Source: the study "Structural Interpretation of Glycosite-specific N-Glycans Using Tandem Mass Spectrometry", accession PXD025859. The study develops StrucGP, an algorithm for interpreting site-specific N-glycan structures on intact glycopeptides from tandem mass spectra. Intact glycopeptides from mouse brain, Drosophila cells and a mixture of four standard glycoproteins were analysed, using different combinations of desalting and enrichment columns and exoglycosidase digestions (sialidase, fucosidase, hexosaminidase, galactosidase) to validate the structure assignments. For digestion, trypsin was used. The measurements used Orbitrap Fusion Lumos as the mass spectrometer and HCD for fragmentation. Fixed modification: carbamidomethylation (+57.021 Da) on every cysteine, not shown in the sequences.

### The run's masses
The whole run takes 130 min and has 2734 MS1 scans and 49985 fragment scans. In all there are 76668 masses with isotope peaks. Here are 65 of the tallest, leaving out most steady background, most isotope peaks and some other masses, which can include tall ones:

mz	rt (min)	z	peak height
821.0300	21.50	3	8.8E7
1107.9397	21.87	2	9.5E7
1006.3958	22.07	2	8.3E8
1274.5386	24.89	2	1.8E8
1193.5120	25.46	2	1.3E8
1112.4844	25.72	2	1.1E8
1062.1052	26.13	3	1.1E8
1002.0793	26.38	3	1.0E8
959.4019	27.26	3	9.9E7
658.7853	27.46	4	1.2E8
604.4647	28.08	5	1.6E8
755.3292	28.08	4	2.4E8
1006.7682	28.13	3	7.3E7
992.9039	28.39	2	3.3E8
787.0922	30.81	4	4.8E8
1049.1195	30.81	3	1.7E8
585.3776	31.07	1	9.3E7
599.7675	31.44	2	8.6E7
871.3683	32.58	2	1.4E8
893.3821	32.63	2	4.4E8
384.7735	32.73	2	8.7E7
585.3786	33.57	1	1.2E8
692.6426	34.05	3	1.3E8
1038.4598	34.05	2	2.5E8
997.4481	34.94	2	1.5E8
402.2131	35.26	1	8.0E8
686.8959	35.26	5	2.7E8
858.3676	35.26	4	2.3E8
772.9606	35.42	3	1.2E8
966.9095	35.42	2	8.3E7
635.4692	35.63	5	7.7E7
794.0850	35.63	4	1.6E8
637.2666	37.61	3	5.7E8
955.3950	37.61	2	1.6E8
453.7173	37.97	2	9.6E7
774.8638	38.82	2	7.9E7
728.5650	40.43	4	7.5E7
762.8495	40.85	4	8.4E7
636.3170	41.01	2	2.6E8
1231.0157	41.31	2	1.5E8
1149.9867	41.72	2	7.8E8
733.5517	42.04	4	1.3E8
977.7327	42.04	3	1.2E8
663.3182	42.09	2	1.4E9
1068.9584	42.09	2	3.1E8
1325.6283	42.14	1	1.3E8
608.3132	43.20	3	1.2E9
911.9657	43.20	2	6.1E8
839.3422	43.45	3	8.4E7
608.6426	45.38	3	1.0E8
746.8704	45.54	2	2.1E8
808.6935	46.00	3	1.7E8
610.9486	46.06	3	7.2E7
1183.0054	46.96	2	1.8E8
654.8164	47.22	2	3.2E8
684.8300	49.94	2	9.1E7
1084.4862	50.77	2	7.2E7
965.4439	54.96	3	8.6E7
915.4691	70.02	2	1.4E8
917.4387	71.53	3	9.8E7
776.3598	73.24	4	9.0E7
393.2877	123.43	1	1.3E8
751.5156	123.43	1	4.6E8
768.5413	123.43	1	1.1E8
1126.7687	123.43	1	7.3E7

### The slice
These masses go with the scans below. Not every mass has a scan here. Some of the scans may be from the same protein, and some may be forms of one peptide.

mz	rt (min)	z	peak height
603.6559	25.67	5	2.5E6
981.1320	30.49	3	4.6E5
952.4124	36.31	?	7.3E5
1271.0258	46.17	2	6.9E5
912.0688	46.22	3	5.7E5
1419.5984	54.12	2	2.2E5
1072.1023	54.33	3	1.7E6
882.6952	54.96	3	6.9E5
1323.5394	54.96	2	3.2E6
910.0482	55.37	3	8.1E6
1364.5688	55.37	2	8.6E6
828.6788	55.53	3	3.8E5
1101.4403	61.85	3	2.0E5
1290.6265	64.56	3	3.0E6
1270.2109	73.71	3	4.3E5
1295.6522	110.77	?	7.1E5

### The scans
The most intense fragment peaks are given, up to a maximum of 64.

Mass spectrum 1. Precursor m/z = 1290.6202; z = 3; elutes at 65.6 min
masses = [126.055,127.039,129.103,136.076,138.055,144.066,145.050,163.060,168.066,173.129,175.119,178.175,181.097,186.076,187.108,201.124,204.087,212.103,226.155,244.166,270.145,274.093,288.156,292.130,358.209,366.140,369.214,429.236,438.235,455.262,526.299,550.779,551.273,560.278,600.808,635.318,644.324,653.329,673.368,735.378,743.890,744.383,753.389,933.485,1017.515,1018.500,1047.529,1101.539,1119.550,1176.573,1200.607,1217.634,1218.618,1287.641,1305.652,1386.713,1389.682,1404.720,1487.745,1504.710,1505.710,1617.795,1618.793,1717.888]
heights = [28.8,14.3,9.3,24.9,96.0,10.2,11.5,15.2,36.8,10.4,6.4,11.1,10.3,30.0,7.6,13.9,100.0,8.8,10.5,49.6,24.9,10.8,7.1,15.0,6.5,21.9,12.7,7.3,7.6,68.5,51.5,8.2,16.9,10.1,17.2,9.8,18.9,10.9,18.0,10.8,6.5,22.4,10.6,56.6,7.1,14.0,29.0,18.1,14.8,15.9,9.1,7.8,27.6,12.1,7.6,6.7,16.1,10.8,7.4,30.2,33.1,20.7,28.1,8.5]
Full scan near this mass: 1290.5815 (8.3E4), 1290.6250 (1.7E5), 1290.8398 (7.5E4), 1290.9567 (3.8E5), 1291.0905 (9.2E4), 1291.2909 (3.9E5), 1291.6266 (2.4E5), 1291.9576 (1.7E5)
Best candidate: SRSWCQSPQRMPPPSTAHASMTSVPLHPATVVDHD via the M+2 peak (0.55); else KALVTCSSHM(ox)TVVGMYYGALTVMYFLPSSYHNPK via the M+1 peak (0.05); else none of these (0.40)
The fragments do not clearly separate these candidates.
Marked peaks for the leading candidate: 600.808 y11^2; 735.378 y14-H2O^2; 744.383 y14^2; 1200.607 y11; 1386.713 y13; 1487.745 y14; 1618.793 y15

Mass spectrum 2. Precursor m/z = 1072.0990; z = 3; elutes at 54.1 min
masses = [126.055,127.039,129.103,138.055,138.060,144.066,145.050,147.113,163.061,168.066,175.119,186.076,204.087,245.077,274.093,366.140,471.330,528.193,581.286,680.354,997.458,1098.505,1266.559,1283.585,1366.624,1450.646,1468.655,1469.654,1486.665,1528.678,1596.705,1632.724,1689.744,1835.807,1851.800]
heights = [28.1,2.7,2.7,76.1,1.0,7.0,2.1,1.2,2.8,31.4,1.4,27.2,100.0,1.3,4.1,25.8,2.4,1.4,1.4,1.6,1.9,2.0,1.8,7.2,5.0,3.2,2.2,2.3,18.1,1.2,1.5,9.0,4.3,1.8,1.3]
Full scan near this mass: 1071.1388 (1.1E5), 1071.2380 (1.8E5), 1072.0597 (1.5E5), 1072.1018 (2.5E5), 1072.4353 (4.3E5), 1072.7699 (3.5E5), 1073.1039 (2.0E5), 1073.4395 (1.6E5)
Best candidate: N(HexNAc4Hex6Fuc1)ATGMEVGWYR (0.90)
Marked peaks: 138.055 HexNAc fragment oxonium; 144.066 HexNAc fragment oxonium; 168.066 HexNAc-2H2O oxonium; 175.119 y1; 186.076 HexNAc-H2O oxonium; 204.087 HexNAc oxonium; 366.140 HexHexNAc oxonium; 528.193 Hex2HexNAc oxonium; 581.286 y4; 680.354 y5; 997.458 y8; 1098.505 y9; 1283.585 Y0; 1486.665 Y1; 1632.724 Y1+Fuc; 1689.744 Y2; 1835.807 Y2+Fuc; 1851.800 Y3

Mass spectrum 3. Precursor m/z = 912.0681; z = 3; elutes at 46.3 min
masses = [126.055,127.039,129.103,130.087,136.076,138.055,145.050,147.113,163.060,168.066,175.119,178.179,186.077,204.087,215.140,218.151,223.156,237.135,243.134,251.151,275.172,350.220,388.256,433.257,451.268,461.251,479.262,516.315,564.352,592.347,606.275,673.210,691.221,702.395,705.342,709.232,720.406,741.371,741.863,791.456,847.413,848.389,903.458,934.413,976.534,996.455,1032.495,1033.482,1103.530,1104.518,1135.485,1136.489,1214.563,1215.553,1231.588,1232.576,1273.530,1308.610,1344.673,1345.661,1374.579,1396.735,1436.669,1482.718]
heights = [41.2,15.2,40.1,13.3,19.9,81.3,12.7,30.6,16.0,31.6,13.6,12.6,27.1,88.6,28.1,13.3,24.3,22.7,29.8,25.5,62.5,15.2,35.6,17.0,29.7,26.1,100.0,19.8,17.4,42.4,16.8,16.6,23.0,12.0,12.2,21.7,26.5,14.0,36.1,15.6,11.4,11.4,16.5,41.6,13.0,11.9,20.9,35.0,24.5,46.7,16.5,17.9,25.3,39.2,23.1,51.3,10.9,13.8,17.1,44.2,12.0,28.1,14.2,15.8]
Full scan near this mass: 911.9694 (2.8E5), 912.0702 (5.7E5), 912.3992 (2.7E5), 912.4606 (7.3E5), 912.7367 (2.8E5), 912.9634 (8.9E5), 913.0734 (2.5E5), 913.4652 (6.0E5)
Best candidate: RGPNYTSGYGTN(deam)SELSNPSETESER via the M+1 peak (0.30); else RGPNYTSGYGTN(deam)SELSN(deam)PSETESER (0.15); else RGPNYTSGYGTNSELSN(deam)PSETESER via the M+1 peak (0.05); else none of these (0.50)
The extra dalton could be deamidation or an isotope peak.
Marked peaks for the leading candidate: 136.076 imm. Y; 175.119 y1; 934.413 y8; 996.455 b9; 1135.485 y10; 1136.489 y10 M+1

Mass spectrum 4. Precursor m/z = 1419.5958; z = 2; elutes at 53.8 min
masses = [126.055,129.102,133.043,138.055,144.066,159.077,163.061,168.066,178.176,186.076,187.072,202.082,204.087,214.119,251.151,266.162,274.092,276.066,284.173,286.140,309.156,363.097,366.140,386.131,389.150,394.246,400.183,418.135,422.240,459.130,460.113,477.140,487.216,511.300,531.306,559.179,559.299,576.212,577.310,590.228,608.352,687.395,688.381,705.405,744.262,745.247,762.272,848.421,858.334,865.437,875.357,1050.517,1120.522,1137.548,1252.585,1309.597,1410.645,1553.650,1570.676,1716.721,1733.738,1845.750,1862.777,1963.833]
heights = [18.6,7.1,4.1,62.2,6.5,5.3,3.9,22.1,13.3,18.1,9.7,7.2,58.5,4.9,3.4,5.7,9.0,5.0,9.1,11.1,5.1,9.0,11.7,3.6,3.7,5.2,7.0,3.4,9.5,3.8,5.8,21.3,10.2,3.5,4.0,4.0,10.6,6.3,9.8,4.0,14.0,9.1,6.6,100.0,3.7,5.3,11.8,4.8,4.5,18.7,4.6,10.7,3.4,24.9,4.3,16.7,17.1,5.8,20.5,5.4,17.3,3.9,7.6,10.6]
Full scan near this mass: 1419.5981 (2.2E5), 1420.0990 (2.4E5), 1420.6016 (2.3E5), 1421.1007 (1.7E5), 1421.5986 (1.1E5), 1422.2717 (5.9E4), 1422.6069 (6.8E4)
Best candidate: DAVNSCDITEYCTGDSGQCPPNLHK (0.99)
Marked peaks: 129.102 y1-H2O; 133.043 imm. C(cam); 159.077 a2; 187.072 b2; 202.082 internal NS; 214.119 internal VN; 251.151 internal LH; 266.162 y2-H2O; 276.066 internal CD; 284.173 y2; 286.140 b3; 309.156 internal PPN; 363.097 internal SCD; 389.150 internal CDI; 400.183 b4; 422.240 internal PPNL; 477.140 internal NSCD; 487.216 b5; 511.300 y4; 559.299 internal PPNLH; 608.352 y5; 688.381 y6-NH3; 705.405 y6; 744.262 b7-H2O; 745.247 b7-NH3; 762.272 b7; 858.334 b8-NH3; 865.437 y7; 875.357 b8; 1050.517 y9; 1120.522 y10-NH3; 1137.548 y10; 1252.585 y11; 1309.597 y12; 1410.645 y13; 1553.650 y14-NH3; 1570.676 y14; 1716.721 y15-NH3; 1733.738 y15; 1845.750 y16-NH3; 1862.777 y16; 1963.833 y17

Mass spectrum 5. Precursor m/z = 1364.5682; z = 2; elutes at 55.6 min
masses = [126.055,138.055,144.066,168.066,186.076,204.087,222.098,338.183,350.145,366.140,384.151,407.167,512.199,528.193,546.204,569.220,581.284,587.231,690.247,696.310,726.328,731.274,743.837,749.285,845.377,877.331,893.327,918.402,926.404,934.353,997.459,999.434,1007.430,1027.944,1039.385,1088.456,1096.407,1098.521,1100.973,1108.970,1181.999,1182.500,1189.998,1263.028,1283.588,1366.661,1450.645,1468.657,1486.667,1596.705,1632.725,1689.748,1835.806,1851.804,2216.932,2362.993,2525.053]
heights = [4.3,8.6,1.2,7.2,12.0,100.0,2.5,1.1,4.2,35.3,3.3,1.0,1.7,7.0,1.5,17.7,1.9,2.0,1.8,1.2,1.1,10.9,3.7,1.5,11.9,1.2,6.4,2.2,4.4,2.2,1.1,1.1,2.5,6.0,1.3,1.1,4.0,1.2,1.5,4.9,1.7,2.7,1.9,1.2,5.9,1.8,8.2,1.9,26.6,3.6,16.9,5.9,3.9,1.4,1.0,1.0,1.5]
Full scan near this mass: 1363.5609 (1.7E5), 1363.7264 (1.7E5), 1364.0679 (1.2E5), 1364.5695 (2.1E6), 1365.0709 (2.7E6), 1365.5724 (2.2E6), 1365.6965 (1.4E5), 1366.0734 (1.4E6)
Best candidate: N(HexNAc4Hex3Fuc1)ATGMEVGWYR (0.90)
Marked peaks: 138.055 HexNAc fragment oxonium; 144.066 HexNAc fragment oxonium; 168.066 HexNAc-2H2O oxonium; 186.076 HexNAc-H2O oxonium; 204.087 HexNAc oxonium; 338.183 y2; 366.140 HexHexNAc oxonium; 512.199 HexHexNAcFuc oxonium; 528.193 Hex2HexNAc oxonium; 581.284 y4; 743.837 Y1^2; 845.377 Y2^2; 918.402 Y2+Fuc^2; 926.404 Y3^2; 997.459 y8; 1007.430 Y4^2; 1088.456 Y5^2; 1098.521 y9; 1283.588 Y0; 1486.667 Y1; 1632.725 Y1+Fuc; 1689.748 Y2; 1835.806 Y2+Fuc; 1851.804 Y3

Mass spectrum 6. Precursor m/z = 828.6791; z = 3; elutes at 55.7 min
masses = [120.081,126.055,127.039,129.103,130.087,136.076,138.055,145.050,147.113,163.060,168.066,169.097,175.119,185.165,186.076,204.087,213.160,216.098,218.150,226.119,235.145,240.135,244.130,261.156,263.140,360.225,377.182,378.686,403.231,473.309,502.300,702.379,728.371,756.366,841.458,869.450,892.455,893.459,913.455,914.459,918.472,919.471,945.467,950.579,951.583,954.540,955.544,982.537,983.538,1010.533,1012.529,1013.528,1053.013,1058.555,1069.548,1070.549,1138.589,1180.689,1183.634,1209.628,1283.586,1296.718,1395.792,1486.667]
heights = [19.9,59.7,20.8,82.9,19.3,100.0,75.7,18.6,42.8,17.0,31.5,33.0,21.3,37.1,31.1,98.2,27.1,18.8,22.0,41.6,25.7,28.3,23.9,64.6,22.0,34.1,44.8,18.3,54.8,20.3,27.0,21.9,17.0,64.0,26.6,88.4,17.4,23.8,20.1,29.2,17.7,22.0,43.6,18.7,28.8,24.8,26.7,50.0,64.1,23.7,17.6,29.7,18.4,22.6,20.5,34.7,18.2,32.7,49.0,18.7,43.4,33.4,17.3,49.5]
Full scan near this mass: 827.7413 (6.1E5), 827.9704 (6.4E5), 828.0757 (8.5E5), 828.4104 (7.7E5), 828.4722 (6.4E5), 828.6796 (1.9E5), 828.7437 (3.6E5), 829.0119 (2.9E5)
Best candidate: unidentified

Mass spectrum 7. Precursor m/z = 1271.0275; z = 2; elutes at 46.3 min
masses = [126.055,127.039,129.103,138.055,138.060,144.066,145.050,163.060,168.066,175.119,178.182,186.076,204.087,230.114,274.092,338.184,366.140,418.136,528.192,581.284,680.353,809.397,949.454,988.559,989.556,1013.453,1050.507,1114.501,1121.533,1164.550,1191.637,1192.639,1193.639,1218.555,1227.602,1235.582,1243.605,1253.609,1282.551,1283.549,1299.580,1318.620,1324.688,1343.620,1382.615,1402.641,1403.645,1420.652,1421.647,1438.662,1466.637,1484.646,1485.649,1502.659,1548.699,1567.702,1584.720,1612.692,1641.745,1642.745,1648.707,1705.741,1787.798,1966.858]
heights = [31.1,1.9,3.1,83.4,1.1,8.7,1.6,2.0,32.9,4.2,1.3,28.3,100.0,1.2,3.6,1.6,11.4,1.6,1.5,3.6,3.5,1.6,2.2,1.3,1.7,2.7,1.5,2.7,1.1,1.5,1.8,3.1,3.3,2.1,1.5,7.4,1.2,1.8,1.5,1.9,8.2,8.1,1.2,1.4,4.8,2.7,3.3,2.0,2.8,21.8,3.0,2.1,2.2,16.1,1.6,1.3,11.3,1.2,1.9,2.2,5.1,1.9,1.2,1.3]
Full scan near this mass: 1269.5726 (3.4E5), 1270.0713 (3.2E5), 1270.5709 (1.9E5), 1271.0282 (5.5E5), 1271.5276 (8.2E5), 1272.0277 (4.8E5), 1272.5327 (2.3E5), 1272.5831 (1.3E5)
Best candidate: N(HexNAc3Hex3Fuc1)ATGM(ox)EVGWYR (0.90)
Marked peaks: 138.055 HexNAc fragment oxonium; 144.066 HexNAc fragment oxonium; 168.066 HexNAc-2H2O oxonium; 175.119 y1; 186.076 HexNAc-H2O oxonium; 204.087 HexNAc oxonium; 230.114 internal ATG; 338.184 y2; 366.140 HexHexNAc oxonium; 528.192 Hex2HexNAc oxonium; 581.284 y4; 680.353 y5; 809.397 y6; 949.454 y8-CH4SO; 1013.453 y8; 1050.507 y9-CH4SO; 1114.501 y9; 1121.533 y10-CH4SO; 1299.580 Y0; 1502.659 Y1; 1648.707 Y1+Fuc; 1705.741 Y2

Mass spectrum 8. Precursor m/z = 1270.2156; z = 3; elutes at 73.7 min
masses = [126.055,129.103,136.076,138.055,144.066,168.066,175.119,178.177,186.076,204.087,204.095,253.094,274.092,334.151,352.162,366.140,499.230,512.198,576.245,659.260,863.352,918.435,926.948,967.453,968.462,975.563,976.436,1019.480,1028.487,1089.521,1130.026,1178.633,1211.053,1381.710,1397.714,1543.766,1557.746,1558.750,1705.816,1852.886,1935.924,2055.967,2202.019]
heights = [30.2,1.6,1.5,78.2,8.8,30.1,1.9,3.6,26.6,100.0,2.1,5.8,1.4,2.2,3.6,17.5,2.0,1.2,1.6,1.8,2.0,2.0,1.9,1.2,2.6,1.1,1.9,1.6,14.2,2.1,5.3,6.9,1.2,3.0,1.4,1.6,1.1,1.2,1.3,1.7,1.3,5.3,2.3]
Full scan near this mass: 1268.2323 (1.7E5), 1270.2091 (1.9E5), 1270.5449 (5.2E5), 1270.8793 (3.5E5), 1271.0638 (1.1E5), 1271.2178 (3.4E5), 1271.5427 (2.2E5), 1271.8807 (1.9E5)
Best candidate: HDVFCGFLLCTNLTR plus an N-glycan near 1956 Da; its composition is open (0.90)
Marked peaks: 138.055 HexNAc fragment oxonium; 144.066 HexNAc fragment oxonium; 168.066 HexNAc-2H2O oxonium; 175.119 y1; 186.076 HexNAc-H2O oxonium; 204.087 HexNAc oxonium; 253.094 b2; 334.151 b3-H2O; 352.162 b3; 366.140 HexHexNAc oxonium; 499.230 b4; 512.198 HexHexNAcFuc oxonium; 659.260 b5; 863.352 b7; 926.948 Y0^2; 976.436 b8; 1028.487 Y1^2; 1089.521 b9; 1130.026 Y2^2; 1211.053 Y3^2; 1852.886 Y0; 2055.967 Y1; 2202.019 Y1+Fuc

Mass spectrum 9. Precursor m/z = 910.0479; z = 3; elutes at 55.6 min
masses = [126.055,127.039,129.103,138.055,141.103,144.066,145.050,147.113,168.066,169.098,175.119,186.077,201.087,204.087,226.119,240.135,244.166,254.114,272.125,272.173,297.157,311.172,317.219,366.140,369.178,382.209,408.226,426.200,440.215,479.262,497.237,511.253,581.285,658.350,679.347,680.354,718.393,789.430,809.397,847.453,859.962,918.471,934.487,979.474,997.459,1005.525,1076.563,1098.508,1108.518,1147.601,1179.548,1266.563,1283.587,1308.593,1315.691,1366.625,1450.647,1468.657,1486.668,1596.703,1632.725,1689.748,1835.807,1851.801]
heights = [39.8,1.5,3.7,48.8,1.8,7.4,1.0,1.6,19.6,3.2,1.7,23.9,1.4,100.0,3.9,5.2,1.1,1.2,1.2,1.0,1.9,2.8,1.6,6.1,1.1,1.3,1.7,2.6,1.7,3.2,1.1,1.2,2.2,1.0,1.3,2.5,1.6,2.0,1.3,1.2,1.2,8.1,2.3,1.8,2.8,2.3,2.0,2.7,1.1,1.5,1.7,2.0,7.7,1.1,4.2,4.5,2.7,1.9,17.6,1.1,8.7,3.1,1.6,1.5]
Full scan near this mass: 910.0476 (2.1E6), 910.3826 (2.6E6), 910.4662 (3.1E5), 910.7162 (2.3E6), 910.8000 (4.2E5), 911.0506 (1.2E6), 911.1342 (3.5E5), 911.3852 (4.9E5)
Best candidate: N(HexNAc4Hex3Fuc1)ATGMEVGWYR (0.90)
Marked peaks: 138.055 HexNAc fragment oxonium; 144.066 HexNAc fragment oxonium; 168.066 HexNAc-2H2O oxonium; 175.119 y1; 186.077 HexNAc-H2O oxonium; 204.087 HexNAc oxonium; 366.140 HexHexNAc oxonium; 581.285 y4; 680.354 y5; 809.397 y6; 997.459 y8; 1098.508 y9; 1283.587 Y0; 1486.668 Y1; 1632.725 Y1+Fuc; 1689.748 Y2; 1835.807 Y2+Fuc; 1851.801 Y3

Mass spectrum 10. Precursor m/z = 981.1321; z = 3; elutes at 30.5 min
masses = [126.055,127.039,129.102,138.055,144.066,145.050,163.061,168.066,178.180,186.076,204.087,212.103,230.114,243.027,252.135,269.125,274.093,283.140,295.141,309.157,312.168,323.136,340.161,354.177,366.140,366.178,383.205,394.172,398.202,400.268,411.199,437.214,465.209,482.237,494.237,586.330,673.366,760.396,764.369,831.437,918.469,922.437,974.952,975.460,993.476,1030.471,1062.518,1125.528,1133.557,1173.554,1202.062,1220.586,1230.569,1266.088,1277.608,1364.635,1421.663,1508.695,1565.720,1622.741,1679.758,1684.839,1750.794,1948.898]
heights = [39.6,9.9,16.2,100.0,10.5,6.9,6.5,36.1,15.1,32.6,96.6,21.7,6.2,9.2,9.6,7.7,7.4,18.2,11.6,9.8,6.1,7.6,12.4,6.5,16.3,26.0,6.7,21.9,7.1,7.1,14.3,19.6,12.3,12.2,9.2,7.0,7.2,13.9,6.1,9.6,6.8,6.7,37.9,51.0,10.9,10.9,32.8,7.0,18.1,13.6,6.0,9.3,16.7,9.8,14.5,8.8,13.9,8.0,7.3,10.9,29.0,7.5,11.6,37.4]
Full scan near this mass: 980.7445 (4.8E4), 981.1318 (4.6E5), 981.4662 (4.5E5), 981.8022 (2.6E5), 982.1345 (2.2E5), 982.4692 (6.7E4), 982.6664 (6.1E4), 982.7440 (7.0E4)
Best candidate: AGPNAAGGPATQPTAGGGSGSGSASGSASSGERPK (0.99)
Marked peaks: 129.102 y1-H2O; 212.103 internal PN; 230.114 internal TQ; 269.125 internal GPN; 283.140 internal PNA; 312.168 a4; 323.136 b4-NH3; 340.161 b4; 354.177 internal PNAA; 383.205 a5; 394.172 b5-NH3; 398.202 internal PATQ; 400.268 y3; 411.199 b5; 465.209 b6-NH3; 482.237 b6; 586.330 y5; 673.366 y6; 760.396 y7; 764.369 b10; 831.437 y8; 918.469 y9; 974.952 y23^2; 975.460 p-NH3^3; 993.476 b12; 1030.471 y24-NH3^2; 1062.518 y11; 1133.557 y12; 1173.554 y27^2; 1202.062 y28^2; 1220.586 y13; 1230.569 y29^2; 1266.088 y30^2; 1277.608 y14; 1364.635 y15; 1421.663 y16; 1508.695 y17; 1565.720 y18; 1622.741 y19; 1679.758 y20; 1750.794 y21; 1948.898 y23

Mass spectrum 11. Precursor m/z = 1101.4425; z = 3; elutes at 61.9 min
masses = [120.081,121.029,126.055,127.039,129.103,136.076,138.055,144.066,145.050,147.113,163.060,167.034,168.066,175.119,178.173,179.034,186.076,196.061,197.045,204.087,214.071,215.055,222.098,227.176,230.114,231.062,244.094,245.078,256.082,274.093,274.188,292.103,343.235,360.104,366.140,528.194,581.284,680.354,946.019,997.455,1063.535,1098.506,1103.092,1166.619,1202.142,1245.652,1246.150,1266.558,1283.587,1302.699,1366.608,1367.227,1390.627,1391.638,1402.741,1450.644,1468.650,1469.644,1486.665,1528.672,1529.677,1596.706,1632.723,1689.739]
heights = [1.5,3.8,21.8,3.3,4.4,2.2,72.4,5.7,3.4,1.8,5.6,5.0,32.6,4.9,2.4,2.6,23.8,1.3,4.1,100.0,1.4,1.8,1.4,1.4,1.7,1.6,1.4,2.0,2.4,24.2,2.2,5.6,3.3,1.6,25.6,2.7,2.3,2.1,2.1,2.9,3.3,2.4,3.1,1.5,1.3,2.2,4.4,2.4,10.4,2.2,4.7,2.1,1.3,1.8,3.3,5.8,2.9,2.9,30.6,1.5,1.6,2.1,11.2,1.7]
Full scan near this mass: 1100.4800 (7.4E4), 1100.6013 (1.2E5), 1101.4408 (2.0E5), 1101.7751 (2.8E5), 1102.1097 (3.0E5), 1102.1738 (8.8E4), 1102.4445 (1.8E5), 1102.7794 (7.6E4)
Best candidate: N(HexNAc3Hex6Fuc1NeuAc1)ATGMEVGWYR (0.90)
Marked peaks: 136.076 imm. Y; 138.055 HexNAc fragment oxonium; 144.066 HexNAc fragment oxonium; 168.066 HexNAc-2H2O oxonium; 175.119 y1; 186.076 HexNAc-H2O oxonium; 204.087 HexNAc oxonium; 230.114 internal ATG; 274.093 NeuAc-H2O oxonium; 292.103 NeuAc oxonium; 366.140 HexHexNAc oxonium; 528.194 Hex2HexNAc oxonium; 581.284 y4; 680.354 y5; 997.455 y8; 1098.506 y9; 1283.587 Y0; 1486.665 Y1; 1632.723 Y1+Fuc; 1689.739 Y2

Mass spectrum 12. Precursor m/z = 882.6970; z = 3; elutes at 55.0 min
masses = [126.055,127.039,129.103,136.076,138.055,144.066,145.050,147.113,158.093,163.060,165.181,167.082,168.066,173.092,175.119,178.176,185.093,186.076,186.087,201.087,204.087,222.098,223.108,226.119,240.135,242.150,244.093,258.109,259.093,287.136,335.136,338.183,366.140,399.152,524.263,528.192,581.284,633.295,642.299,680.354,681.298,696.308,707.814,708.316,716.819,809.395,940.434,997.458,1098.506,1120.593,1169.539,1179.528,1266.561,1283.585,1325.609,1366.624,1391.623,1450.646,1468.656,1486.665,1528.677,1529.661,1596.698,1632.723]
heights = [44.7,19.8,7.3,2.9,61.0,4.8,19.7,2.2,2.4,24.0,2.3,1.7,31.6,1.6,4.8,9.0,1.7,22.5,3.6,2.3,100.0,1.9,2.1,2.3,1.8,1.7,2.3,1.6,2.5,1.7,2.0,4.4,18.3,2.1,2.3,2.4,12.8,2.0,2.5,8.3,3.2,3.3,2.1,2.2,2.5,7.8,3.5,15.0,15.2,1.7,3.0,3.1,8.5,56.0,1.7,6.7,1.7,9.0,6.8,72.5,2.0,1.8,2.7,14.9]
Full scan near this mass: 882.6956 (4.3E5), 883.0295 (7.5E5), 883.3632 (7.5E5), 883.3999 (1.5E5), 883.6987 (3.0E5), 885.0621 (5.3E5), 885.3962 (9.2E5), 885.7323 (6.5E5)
Best candidate: N(HexNAc2Hex5Fuc1)ATGMEVGWYR (0.90)
Marked peaks: 136.076 imm. Y; 138.055 HexNAc fragment oxonium; 144.066 HexNAc fragment oxonium; 158.093 a2; 168.066 HexNAc-2H2O oxonium; 173.092 internal AT; 175.119 y1; 186.076 HexNAc-H2O oxonium; 186.087 b2; 204.087 HexNAc oxonium; 287.136 b3; 338.183 y2; 366.140 HexHexNAc oxonium; 524.263 y3; 528.192 Hex2HexNAc oxonium; 581.284 y4; 642.299 Y0^2; 680.354 y5; 809.395 y6; 940.434 y7; 997.458 y8; 1098.506 y9; 1169.539 y10; 1283.585 Y0; 1486.665 Y1; 1632.723 Y1+Fuc

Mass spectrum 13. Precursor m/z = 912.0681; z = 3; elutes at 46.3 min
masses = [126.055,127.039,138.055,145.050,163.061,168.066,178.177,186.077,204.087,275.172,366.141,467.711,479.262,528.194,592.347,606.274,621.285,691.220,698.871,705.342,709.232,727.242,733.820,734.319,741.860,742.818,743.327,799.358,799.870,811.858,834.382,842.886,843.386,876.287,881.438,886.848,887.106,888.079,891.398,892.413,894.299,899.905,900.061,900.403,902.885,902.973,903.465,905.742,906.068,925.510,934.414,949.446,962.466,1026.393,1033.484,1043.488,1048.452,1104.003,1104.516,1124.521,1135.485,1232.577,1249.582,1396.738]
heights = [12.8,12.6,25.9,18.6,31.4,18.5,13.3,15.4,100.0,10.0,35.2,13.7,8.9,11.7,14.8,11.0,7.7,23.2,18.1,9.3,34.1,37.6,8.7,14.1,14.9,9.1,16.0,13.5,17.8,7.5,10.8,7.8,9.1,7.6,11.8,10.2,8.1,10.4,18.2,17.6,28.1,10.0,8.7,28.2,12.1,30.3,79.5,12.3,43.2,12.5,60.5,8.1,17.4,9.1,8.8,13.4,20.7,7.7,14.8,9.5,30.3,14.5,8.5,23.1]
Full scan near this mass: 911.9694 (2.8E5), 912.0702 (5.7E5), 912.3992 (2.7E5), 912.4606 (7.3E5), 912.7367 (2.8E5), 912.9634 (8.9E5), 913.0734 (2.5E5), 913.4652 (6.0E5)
Best candidate: RGPN(deam)YTSGYGTNSELSNPSETESER via the M+1 peak (0.65); else RGPNYTSGYGTN(deam)SELSNPSETESER via the M+1 peak (0.10); else RGPN(deam)YTSGYGTN(deam)SELSNPSETESER (0.10); else none of these (0.15)
The extra dalton could be deamidation or an isotope peak.
Marked peaks for the leading candidate: 467.711 y8^2; 621.285 y5; 734.319 b14-H2O^2; 743.327 b14^2; 799.870 b15^2; 834.382 b8; 843.386 b16^2; 891.398 b17-H2O^2; 900.403 b17^2; 905.742 p-H2O^3; 906.068 p-NH3^3; 934.414 y8; 1048.452 y9; 1135.485 y10

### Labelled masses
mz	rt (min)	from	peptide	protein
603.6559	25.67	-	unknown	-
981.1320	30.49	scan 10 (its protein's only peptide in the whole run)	AGPNAAGGPATQPTAGGGSGSGSASGSASSGERPK	Kif3c (rests on one peptide)
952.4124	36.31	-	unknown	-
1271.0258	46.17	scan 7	N(HexNAc3Hex3Fuc1)ATGM(ox)EVGWYR	Mog
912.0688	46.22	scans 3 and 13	RGPN(deam)YTSGYGTNSELSNPSETESER via the M+1 peak (uncertain)	Fxr1
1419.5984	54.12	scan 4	DAVNSCDITEYCTGDSGQCPPNLHK	Adam23
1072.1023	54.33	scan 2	N(HexNAc4Hex6Fuc1)ATGMEVGWYR	Mog
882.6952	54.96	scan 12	N(HexNAc2Hex5Fuc1)ATGMEVGWYR	Mog
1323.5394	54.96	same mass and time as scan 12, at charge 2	N(HexNAc2Hex5Fuc1)ATGMEVGWYR	Mog
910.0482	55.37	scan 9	N(HexNAc4Hex3Fuc1)ATGMEVGWYR	Mog
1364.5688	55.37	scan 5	N(HexNAc4Hex3Fuc1)ATGMEVGWYR	Mog
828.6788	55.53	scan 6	unknown	-
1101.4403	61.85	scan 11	N(HexNAc3Hex6Fuc1NeuAc1)ATGMEVGWYR	Mog
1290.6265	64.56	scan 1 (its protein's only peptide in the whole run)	SRSWCQSPQRMPPPSTAHASMTSVPLHPATVVDHD via the M+2 peak (uncertain)	Kif3c, if the peptide is right (rests on one peptide)
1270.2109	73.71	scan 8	HDVFCGFLLCTNLTR with an N-glycan of about 1956 Da, composition not settled	Adam23
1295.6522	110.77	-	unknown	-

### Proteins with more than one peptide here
- Scans 4 and 8: 2 peptides of Disintegrin and metalloproteinase domain-containing protein 23 (Adam23, Q9R1V7). These scans cover residues 559-583 and 650-664 of its 829 residues.